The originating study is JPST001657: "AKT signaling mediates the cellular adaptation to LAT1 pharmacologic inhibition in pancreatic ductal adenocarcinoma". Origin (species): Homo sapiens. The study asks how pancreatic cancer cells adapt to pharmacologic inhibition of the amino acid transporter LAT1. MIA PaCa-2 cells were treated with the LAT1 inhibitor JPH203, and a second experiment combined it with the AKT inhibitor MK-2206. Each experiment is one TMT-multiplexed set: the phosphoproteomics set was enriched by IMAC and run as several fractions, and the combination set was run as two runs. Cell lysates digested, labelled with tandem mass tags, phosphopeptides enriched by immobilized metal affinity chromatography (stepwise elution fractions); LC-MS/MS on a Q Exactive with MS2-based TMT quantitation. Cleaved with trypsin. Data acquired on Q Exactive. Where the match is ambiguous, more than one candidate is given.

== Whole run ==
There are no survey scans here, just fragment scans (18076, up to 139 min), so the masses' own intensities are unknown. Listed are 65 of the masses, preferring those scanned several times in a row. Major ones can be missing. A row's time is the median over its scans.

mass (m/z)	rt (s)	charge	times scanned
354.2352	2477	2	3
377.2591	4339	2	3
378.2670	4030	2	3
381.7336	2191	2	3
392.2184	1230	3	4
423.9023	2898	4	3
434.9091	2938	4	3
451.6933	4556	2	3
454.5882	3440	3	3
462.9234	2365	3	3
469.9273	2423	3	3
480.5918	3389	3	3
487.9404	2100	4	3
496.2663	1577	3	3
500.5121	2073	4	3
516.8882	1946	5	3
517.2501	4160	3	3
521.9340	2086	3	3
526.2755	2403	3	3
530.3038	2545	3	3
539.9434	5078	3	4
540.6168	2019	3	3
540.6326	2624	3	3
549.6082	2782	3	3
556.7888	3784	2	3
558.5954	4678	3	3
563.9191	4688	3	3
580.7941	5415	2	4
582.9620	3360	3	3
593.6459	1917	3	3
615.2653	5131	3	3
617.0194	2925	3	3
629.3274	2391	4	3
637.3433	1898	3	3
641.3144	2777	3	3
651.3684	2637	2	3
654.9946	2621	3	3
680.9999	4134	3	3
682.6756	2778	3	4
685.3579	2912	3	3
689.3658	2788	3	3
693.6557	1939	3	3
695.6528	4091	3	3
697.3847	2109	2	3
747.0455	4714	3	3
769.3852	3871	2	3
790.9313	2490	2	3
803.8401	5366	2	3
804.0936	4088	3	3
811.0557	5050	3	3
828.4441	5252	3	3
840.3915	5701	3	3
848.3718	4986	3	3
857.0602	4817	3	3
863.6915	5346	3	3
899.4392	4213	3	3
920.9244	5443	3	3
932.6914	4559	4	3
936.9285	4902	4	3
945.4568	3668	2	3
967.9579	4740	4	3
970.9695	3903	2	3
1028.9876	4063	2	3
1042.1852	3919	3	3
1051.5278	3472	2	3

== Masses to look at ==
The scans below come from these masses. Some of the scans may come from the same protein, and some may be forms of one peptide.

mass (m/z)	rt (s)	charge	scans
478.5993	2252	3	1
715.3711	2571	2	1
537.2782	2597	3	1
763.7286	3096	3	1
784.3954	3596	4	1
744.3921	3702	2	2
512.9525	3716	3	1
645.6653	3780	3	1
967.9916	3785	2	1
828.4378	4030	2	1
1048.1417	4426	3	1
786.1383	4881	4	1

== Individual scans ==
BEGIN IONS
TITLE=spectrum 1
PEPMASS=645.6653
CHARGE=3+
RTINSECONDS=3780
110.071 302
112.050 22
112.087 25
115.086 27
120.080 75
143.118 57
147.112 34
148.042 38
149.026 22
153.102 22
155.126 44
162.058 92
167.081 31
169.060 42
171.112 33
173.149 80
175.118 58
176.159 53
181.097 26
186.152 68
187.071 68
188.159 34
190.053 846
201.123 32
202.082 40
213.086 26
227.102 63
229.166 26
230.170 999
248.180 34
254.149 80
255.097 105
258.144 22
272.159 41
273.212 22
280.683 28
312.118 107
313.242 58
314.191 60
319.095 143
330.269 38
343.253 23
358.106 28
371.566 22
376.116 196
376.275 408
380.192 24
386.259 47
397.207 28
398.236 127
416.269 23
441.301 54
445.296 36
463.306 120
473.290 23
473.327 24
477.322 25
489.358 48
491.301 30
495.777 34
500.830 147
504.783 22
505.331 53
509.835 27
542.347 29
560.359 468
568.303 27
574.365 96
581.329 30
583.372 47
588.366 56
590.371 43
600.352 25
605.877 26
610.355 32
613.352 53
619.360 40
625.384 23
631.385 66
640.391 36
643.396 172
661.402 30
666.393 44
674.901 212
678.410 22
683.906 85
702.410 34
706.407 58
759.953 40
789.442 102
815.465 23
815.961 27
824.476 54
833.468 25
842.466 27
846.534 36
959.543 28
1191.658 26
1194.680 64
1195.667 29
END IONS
Fragment annotation:
376.28 → y1
463.31 → y2
560.36 → y3
280.68 → y3 2+
190.05 → b1
319.10 → b2
376.12 → b3
445.30 → y2-H2O
542.35 → y3-H2O
643.40 → y4-H3PO4
500.83 → y5-H3PO4 2+
574.37 → y6-H3PO4 2+
631.39 → y7-H3PO4 2+
674.90 → y8-H3PO4 2+
759.95 → y10-H3PO4 2+
824.48 → y11-H3PO4 2+
255.10 → b2-CH4SO
312.12 → b3-CH4SO
358.11 → b3-H2O
162.06 → a1
143.12 → GI-CO internal
169.06 → EG-H2O internal
171.11 → GI internal
187.07 → EG internal
201.12 → IS internal
202.08 → SN internal
258.14 → GIS internal
505.33 → FK[TMT6plex] internal
706.41 → SNFK[TMT6plex] internal
120.08 → imm(F)
230.17 → intact tag
Best match: [Acetyl]-M[Oxidation]EGISNFK[TMT6plex]T[Phospho]PSK[TMT6plex]
Posterior probability: 75%
Other possibilities: [Acetyl]-M[Oxidation]EGIS[Phospho]NFK[TMT6plex]TPSK[TMT6plex] - 15%
Same sequence; the site is what is uncertain.

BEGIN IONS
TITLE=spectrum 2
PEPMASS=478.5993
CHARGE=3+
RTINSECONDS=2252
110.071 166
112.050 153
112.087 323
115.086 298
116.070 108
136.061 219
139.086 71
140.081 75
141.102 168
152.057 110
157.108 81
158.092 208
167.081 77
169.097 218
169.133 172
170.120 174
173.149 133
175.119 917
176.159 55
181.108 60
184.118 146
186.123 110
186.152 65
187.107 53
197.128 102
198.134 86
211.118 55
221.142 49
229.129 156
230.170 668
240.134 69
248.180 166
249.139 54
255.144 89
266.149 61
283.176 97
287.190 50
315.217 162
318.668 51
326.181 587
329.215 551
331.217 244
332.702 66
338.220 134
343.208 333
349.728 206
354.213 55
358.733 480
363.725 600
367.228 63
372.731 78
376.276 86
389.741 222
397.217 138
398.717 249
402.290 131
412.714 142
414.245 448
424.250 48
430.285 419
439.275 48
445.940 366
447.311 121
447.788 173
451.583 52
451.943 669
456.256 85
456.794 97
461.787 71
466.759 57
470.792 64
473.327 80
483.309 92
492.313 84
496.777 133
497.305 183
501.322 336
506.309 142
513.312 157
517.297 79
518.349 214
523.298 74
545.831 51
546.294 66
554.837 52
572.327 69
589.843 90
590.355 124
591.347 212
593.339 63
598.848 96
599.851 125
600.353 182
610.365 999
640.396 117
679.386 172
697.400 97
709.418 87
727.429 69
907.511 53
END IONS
Fragment annotation:
175.12 → y1
343.21 → y3
414.25 → y4
513.31 → y5
610.37 → y6
331.22 → b1
430.29 → b2
501.32 → b3
329.22 → b4 2+
412.71 → b5 2+
546.29 → b8 2+
157.11 → y1-H2O
158.09 → y1-NH3
229.13 → y2-NH3
326.18 → y3-NH3
397.22 → y4-NH3
593.34 → y6-NH3
679.39 → y7-H3PO4
483.31 → b3-H2O
640.40 → b4-NH3
363.73 → b5-H3PO4 2+
461.79 → b7-H3PO4 2+
497.31 → b8-H3PO4 2+
545.83 → b9-H3PO4 2+
402.29 → a2
473.33 → a3
445.94 → precursor-H3PO4 3+
141.10 → AP-CO internal
169.10 → AP internal
169.13 → PV-CO internal
197.13 → PV internal
240.13 → APA internal
112.09 → imm(R-NH3)
230.17 → intact tag
Best match: [TMT6plex]-TVARS[Phospho]PVAPAR
Posterior probability: 99%

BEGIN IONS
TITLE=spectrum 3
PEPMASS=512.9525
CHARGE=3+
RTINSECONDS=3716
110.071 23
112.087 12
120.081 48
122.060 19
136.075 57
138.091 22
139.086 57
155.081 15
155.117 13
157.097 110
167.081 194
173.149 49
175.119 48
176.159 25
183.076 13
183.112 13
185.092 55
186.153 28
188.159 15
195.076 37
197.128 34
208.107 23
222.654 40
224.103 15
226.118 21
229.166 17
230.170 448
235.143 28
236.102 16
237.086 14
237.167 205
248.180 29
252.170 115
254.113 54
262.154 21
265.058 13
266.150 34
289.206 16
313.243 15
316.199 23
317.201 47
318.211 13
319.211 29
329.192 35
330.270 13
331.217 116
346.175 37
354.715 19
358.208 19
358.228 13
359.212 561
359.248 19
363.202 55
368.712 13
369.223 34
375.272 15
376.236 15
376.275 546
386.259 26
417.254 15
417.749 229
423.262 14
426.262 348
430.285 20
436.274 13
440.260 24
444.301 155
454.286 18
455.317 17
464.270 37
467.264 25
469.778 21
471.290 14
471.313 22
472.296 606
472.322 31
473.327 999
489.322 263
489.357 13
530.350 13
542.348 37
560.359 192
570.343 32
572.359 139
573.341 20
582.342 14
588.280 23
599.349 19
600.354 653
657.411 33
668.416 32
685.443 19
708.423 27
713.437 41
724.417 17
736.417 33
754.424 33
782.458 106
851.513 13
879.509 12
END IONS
Fragment annotation:
376.28 → y1
473.33 → y2
237.17 → y2 2+
560.36 → y3
657.41 → y4
359.21 → b1
472.30 → b2
600.35 → b3
713.44 → b4
359.25 → y1-NH3
455.32 → y2-H2O
542.35 → y3-H2O
454.29 → b2-H2O
582.34 → b3-H2O
782.46 → b5-H3PO4
879.51 → b6-H3PO4
331.22 → a1
444.30 → a2
572.36 → a3
685.44 → a4
157.10 → PS-CO internal
167.08 → PS-H2O internal
185.09 → PS internal
265.06 → S[Phospho]P internal
230.17 → intact tag
Best match: [TMT6plex]-EIQIS[Phospho]PSPK[TMT6plex]
Posterior probability: 99%

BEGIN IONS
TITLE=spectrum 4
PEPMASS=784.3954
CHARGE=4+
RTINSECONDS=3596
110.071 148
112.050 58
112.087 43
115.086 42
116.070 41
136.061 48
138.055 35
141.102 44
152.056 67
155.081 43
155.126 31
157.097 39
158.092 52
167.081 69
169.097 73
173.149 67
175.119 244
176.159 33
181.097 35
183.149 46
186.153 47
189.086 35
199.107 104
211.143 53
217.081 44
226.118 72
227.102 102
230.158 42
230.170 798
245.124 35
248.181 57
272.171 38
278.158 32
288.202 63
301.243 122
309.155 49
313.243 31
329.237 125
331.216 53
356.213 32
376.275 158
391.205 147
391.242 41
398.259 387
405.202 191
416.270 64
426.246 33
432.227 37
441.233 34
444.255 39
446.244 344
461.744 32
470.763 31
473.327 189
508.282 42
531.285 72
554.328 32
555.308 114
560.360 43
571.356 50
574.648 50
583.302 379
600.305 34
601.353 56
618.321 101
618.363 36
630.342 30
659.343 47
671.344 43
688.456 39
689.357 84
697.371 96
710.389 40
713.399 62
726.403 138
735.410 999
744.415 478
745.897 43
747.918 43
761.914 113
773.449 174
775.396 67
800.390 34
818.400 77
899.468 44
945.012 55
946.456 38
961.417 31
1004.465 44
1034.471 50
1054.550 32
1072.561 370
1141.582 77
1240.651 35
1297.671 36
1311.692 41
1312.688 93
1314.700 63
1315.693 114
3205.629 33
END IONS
Fragment annotation:
175.12 → y1
288.20 → y2
331.22 → b1
446.24 → b2
583.30 → b3
405.20 → b5 2+
461.74 → b6 2+
761.91 → b10 2+
508.28 → b10 3+
945.01 → b14 2+
630.34 → b14 3+
158.09 → y1-NH3
444.26 → y4-H3PO4
531.29 → y5-H3PO4
618.32 → y6-H3PO4
689.36 → y7-H3PO4
818.40 → y8-H3PO4
1034.47 → y10-H3PO4
555.31 → a3
601.35 → GEGK[TMT6plex] internal
110.07 → imm(H)
112.09 → imm(R-NH3)
230.17 → intact tag
Best match: [TMT6plex]-TDHPEIGEGK[TMT6plex]PTPALSEEASSSS[Phospho]IR at M+1
Posterior probability: 45%
Other possibilities: [TMT6plex]-TDHPEIGEGK[TMT6plex]PTPALSEEASSS[Phospho]SIR at M+1 - 35%; [TMT6plex]-TDHPEIGEGK[TMT6plex]PTPALSEEASS[Phospho]SSIR at M+1 - 15%
Same sequence; the site is what is uncertain.

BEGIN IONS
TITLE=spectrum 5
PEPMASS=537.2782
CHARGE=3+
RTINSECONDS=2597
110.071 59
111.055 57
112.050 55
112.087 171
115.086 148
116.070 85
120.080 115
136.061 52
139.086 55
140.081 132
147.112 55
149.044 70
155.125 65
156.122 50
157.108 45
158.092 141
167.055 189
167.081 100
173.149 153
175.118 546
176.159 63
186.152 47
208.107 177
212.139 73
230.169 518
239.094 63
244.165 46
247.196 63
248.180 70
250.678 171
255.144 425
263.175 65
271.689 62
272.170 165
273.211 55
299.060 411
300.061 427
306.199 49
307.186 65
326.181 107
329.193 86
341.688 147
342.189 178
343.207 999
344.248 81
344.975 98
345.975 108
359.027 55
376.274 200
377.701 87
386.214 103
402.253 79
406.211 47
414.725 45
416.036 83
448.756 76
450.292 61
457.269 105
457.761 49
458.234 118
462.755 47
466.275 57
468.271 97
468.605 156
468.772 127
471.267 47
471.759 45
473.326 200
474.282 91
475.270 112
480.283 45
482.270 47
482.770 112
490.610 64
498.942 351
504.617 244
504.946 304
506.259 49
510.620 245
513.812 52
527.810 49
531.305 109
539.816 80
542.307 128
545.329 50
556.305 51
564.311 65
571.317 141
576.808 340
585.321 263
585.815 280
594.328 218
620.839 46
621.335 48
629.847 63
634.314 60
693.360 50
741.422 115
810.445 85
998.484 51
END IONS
Fragment annotation:
175.12 → y1
272.17 → y2
343.21 → y3
458.23 → y4
571.32 → y5
741.42 → y7
271.69 → b2 2+
634.31 → b8 2+
157.11 → y1-H2O
158.09 → y1-NH3
255.14 → y2-NH3
326.18 → y3-NH3
810.45 → y8-H3PO4
263.18 → b2-NH3 2+
386.21 → b4-H3PO4 2+
414.73 → b5-H3PO4 2+
471.27 → b6-H3PO4 2+
527.81 → b7-H3PO4 2+
585.32 → b8-H3PO4 2+
620.84 → b9-H3PO4 2+
504.62 → precursor-H3PO4 3+
112.09 → imm(R-NH3)
230.17 → intact tag
Best match: [TMT6plex]-RRC[Carbamidomethyl]S[Phospho]GLLDAPR
Posterior probability: 99%

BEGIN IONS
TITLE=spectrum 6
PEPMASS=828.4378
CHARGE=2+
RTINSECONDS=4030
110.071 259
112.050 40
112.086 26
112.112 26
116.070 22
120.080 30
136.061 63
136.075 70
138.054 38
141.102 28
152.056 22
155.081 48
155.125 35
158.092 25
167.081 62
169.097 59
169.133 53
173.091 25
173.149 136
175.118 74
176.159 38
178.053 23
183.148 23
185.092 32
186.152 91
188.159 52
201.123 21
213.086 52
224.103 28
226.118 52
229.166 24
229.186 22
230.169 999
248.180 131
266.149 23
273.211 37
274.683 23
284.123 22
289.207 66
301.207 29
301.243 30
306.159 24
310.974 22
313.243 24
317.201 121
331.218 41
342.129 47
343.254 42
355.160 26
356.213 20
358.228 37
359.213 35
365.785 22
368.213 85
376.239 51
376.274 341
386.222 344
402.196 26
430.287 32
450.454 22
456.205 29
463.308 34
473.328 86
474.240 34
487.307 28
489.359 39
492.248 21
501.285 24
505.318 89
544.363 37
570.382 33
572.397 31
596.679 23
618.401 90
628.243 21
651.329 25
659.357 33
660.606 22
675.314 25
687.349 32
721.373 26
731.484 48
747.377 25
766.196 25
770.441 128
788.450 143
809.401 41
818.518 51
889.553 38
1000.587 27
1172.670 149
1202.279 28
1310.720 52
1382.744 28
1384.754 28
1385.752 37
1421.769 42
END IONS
Fragment annotation:
376.27 → y1
505.32 → y2
618.40 → y3
731.48 → y4
818.52 → y5
889.55 → y6
1172.67 → y9
317.20 → b1
487.31 → y2-H2O
1000.59 → y7-H2O
501.29 → y7-NH3 2+
386.22 → b2-H3PO4
289.21 → a1
456.21 → a2
284.12 → PGE internal
355.16 → PGEA internal
230.17 → intact tag
Best match: [TMT6plex]-SS[Phospho]PGEASLLEK[TMT6plex]
Posterior probability: 98%

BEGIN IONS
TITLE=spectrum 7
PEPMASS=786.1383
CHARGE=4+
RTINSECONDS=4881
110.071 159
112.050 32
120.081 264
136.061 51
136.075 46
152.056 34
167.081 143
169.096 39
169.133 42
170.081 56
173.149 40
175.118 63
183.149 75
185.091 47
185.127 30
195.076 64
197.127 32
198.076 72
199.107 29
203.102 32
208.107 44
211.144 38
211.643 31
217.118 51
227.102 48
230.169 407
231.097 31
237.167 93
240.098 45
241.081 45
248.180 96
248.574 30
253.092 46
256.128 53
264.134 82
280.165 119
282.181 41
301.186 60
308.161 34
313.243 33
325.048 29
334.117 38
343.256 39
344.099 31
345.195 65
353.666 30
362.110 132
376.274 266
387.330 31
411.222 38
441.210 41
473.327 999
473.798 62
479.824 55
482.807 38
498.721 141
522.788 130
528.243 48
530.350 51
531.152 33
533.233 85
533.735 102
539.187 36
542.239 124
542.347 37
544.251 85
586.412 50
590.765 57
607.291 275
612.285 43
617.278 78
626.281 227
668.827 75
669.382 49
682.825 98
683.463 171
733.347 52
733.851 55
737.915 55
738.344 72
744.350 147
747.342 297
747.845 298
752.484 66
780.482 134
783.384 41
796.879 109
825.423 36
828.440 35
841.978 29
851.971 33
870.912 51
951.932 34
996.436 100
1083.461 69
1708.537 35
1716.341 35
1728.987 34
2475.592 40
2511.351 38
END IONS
Fragment annotation:
376.27 → y1
473.33 → y2
237.17 → y2 2+
586.41 → y3
683.46 → y4
522.79 → y7 2+
345.20 → b1
607.29 → b3
744.35 → b4
441.21 → b5 2+
996.44 → b6
498.72 → b6 2+
1083.46 → b7
542.24 → b7 2+
590.77 → b8 2+
626.28 → b9 2+
682.83 → b10 2+
747.34 → b11 2+
796.88 → b12 2+
752.48 → y5-H3PO4
473.80 → y7-H3PO4 2+
533.23 → b7-H2O 2+
617.28 → b9-H2O 2+
738.34 → b11-H2O 2+
167.08 → SP-H2O internal
169.10 → PA internal
183.15 → PL-CO internal
185.09 → SP internal
185.13 → AL internal
203.10 → TE-CO internal
211.14 → PL internal
231.10 → TE internal
253.09 → DH internal
256.13 → SPA internal
282.18 → PAL internal
344.10 → PPS[Phospho]-H2O internal
362.11 → PPS[Phospho] internal
411.22 → PALE internal
110.07 → imm(H)
120.08 → imm(F)
230.17 → intact tag
533.74 → b7-H2O 2+ isotope
747.85 → b11 2+ isotope
Best match: [TMT6plex]-DFDHHDSPALEVFTEQPPS[Phospho]PLPK[TMT6plex]
Posterior probability: 99%

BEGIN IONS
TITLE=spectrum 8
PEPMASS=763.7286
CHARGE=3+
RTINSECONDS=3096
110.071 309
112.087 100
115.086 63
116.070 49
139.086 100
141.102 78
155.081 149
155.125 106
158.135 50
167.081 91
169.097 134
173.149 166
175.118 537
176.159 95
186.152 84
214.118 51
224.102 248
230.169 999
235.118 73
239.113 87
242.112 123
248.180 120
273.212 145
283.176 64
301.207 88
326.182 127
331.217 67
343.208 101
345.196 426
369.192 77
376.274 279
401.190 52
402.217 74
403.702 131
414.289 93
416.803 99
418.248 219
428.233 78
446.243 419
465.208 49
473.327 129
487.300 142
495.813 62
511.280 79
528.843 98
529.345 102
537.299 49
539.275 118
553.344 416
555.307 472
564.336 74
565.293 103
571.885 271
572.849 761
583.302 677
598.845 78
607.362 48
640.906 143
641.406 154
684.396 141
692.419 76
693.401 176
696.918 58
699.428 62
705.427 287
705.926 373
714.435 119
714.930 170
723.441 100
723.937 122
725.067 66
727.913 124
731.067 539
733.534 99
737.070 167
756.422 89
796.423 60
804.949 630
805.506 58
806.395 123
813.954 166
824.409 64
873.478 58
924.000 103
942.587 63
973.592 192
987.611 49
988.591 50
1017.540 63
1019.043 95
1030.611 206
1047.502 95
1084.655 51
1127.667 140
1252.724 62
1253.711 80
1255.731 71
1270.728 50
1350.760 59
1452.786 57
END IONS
Fragment annotation:
175.12 → y1
343.21 → y3
553.34 → y5
495.81 → y9 2+
572.85 → y11 2+
345.20 → b1
446.24 → b2
583.30 → b3
369.19 → b5 2+
824.41 → b6
326.18 → y3-NH3
692.42 → y6-NH3
805.51 → y7-NH3
973.59 → y9-NH3
487.30 → y9-NH3 2+
1030.61 → y10-NH3
1127.67 → y11-NH3
564.34 → y11-NH3 2+
607.36 → y12-H3PO4 2+
1270.73 → y13-H3PO4
684.40 → y14-H3PO4 2+
727.91 → y15-H3PO4 2+
756.42 → y16-H3PO4 2+
804.95 → y17-H3PO4 2+
873.48 → y18-H3PO4 2+
924.00 → y19-H3PO4 2+
428.23 → b2-H2O
565.29 → b3-H2O
806.40 → b6-H2O
403.70 → b6-H2O 2+
1047.50 → b9-H3PO4
418.25 → a2
555.31 → a3
731.07 → precursor-H3PO4 3+
141.10 → PA-CO internal
155.08 → PG internal
169.10 → PA internal
224.10 → PGS-H2O internal
235.12 → HP internal
239.11 → TH internal
242.11 → PGS internal
110.07 → imm(H)
112.09 → imm(R-NH3)
230.17 → intact tag
Best match: [TMT6plex]-DTHPGSPGS[Phospho]PGPALRPLPAR
Posterior probability: 80%
Other possibilities: [TMT6plex]-DTHPGS[Phospho]PGSPGPALRPLPAR - 20%
Same sequence; the site is what is uncertain.

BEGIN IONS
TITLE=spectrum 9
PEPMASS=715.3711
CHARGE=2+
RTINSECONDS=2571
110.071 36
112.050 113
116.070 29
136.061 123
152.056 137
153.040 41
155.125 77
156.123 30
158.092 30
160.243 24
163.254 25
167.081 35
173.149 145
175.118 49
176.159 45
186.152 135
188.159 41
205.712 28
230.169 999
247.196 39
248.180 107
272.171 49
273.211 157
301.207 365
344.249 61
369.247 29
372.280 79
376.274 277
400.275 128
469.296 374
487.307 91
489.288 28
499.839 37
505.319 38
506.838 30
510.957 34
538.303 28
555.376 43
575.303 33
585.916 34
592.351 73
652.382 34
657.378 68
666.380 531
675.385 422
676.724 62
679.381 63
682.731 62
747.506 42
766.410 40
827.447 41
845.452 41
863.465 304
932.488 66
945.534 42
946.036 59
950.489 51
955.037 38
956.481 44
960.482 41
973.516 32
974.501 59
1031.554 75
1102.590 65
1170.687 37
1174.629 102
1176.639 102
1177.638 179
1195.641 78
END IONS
Fragment annotation:
376.27 → y1
505.32 → y2
592.35 → y3
679.38 → y4
766.41 → y5
863.47 → y6
301.21 → b1
400.28 → b2
487.31 → y2-H2O
845.45 → y6-H2O
932.49 → y7-H3PO4
1031.55 → y8-H3PO4
469.30 → b3-H3PO4
827.45 → b7-H3PO4
956.48 → b8-H3PO4
273.21 → a1
372.28 → a2
666.38 → precursor-H3PO4 2+
230.17 → intact tag
Best match: [TMT6plex]-AVS[Phospho]PSSSEK[TMT6plex]
Posterior probability: 99%

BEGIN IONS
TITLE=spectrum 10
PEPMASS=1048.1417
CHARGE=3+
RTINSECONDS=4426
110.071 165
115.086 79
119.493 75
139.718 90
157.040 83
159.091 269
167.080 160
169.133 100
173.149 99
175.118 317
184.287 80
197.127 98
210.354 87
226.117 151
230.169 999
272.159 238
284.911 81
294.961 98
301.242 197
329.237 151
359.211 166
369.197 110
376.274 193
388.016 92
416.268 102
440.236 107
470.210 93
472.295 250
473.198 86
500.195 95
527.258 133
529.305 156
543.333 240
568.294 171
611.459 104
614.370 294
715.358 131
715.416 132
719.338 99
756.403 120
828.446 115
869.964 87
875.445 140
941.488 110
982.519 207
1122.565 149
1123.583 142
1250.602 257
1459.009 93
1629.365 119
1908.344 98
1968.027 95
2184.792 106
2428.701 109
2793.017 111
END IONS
Fragment annotation:
175.12 → y1
369.20 → y3
440.24 → y4
568.29 → y5
715.36 → y6
828.45 → y7
982.52 → y9
359.21 → b1
472.30 → b2
543.33 → b3
614.37 → b4
715.42 → b5
875.45 → b6
110.07 → imm(H)
159.09 → imm(W)
230.17 → intact tag
Best match: [TMT6plex]-EIAATC[Carbamidomethyl]SGTEWGQSSGAAS[Phospho]PGLFQAGHR
Posterior probability: 85%

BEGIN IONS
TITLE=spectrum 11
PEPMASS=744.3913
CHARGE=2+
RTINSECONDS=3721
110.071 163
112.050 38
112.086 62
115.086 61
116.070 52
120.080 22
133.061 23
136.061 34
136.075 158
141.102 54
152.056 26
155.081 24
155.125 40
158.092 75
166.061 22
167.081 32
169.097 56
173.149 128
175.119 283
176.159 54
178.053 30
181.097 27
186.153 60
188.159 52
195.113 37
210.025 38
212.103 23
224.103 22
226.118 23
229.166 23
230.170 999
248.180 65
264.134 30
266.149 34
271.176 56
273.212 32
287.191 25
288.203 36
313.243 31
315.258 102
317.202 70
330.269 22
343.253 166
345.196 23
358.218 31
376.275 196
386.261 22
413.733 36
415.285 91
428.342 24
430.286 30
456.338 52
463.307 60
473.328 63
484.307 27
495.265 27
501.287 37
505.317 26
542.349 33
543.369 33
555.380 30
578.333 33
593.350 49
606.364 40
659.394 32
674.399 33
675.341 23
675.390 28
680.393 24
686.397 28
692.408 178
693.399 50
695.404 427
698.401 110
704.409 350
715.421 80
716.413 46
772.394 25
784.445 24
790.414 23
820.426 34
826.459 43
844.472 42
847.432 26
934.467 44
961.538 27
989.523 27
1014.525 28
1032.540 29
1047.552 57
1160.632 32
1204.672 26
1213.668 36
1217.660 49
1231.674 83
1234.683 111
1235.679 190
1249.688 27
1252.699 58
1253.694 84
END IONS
Fragment annotation:
376.28 → y1
505.32 → y2
606.36 → y3
343.25 → b1
456.34 → b2
543.37 → b3
715.42 → b5
675.39 → y4-H3PO4
790.41 → y5-H3PO4
847.43 → y6-H3PO4
934.47 → y7-H3PO4
1047.55 → y8-H3PO4
784.45 → b6-H3PO4
1014.53 → b8-H3PO4
315.26 → a1
428.34 → a2
695.40 → precursor-H3PO4 2+
230.17 → intact tag
Best match: [TMT6plex]-LLSGDS[Phospho]TEK[TMT6plex]
Posterior probability: 95%

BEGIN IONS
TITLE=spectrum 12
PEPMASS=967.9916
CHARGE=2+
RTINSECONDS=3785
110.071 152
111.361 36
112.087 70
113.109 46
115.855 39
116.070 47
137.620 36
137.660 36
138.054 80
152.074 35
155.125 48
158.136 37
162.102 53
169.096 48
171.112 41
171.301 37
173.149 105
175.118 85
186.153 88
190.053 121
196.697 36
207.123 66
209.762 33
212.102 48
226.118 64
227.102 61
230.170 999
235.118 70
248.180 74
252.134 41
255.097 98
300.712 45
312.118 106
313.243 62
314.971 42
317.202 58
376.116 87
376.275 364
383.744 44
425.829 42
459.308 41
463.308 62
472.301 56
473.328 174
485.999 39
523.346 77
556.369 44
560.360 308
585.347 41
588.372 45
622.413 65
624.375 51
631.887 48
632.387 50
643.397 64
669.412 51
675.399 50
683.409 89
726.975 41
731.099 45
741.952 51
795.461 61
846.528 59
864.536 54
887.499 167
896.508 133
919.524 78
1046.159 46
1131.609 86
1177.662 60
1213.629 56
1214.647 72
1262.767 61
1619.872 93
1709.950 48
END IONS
Fragment annotation:
376.28 → y1
463.31 → y2
560.36 → y3
190.05 → b1
376.12 → b3
643.40 → y4-H3PO4
255.10 → b2-CH4SO
312.12 → b3-CH4SO
230.17 → intact tag
Best match: [Acetyl]-M[Oxidation]EGISNFK[TMT6plex]T[Phospho]PSK[TMT6plex]
Posterior probability: 90%
Other possibilities: [Acetyl]-M[Oxidation]EGIS[Phospho]NFK[TMT6plex]TPSK[TMT6plex] - 5%
Same sequence; the site is what is uncertain.

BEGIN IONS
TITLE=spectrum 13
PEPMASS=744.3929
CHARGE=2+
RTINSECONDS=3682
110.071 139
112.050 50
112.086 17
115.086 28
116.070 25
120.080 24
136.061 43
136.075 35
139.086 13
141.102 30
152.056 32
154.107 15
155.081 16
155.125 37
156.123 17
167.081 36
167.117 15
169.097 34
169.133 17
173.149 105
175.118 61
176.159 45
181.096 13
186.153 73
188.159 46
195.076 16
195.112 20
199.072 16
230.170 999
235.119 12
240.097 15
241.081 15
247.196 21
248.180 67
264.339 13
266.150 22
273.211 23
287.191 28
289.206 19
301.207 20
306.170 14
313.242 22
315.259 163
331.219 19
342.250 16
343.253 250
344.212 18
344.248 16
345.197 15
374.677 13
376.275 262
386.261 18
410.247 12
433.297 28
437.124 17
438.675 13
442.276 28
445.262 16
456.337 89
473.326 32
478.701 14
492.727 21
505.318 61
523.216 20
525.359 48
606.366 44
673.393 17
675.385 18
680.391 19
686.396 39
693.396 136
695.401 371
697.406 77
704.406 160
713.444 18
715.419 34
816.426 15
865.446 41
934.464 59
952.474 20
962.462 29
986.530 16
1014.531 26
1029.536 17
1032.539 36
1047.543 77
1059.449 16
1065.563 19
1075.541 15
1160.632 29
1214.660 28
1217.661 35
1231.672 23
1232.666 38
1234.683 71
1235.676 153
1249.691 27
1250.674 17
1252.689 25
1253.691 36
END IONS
Same precursor as scan 11. A modification may sit on another residue here, which would move the fragments between the two sites. The peaks in common include scan 11's b1, b2, y1, y2 and y3.
Fragment annotation:
376.28 → y1
505.32 → y2
606.37 → y3
693.40 → y4
865.45 → y6
343.25 → b1
456.34 → b2
675.39 → y4-H2O
934.46 → y7-H3PO4
1047.54 → y8-H3PO4
525.36 → b3-H3PO4
697.41 → b5-H3PO4
1014.53 → b8-H3PO4
315.26 → a1
695.40 → precursor-H3PO4 2+
230.17 → intact tag
Best match: [TMT6plex]-LLS[Phospho]GDSTEK[TMT6plex]
Posterior probability: 99%

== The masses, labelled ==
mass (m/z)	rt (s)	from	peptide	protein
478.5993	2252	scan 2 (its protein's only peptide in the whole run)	[TMT6plex]-TVARS[Phospho]PVAPAR	MAFG (rests on one peptide)
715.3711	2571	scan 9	[TMT6plex]-AVS[Phospho]PSSSEK[TMT6plex]	NOL8
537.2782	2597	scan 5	[TMT6plex]-RRC[Carbamidomethyl]S[Phospho]GLLDAPR	MAST2
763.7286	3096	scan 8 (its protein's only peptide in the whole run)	[TMT6plex]-DTHPGSPGS[Phospho]PGPALRPLPAR (site uncertain)	ZNF444 (rests on one peptide)
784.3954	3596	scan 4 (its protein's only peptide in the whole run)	[TMT6plex]-TDHPEIGEGK[TMT6plex]PTPALSEEASSSS[Phospho]IR at M+1 (site uncertain)	IMMT (rests on one peptide)
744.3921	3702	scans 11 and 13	[TMT6plex]-LLS[Phospho]GDSTEK[TMT6plex]	MAST2
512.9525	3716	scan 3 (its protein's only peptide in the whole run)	[TMT6plex]-EIQIS[Phospho]PSPK[TMT6plex]	FCHSD2 (rests on one peptide)
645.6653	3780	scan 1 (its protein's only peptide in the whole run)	[Acetyl]-M[Oxidation]EGISNFK[TMT6plex]T[Phospho]PSK[TMT6plex] (site uncertain)	PBK (rests on one peptide)
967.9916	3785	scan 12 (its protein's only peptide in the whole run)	[Acetyl]-M[Oxidation]EGISNFK[TMT6plex]T[Phospho]PSK[TMT6plex] (site uncertain)	PBK (rests on one peptide)
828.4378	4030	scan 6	[TMT6plex]-SS[Phospho]PGEASLLEK[TMT6plex]	NOL8
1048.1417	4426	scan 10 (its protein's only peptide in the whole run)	[TMT6plex]-EIAATC[Carbamidomethyl]SGTEWGQSSGAAS[Phospho]PGLFQAGHR	NUMB (rests on one peptide)
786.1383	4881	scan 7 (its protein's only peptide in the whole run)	[TMT6plex]-DFDHHDSPALEVFTEQPPS[Phospho]PLPK[TMT6plex]	TMEM131 (rests on one peptide)

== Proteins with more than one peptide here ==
- Scans 5, 11 and 13: 2 peptides of Microtubule-associated serine/threonine-protein kinase 2 (MAST2, Q6P0Q8). These scans cover residues 928-938 and 1030-1038 of its 1798 residues.
- Scans 6 and 9: 2 peptides of Nucleolar protein 8 (NOL8, Q76FK4). These scans cover residues 658-666 and 1098-1108 of its 1167 residues.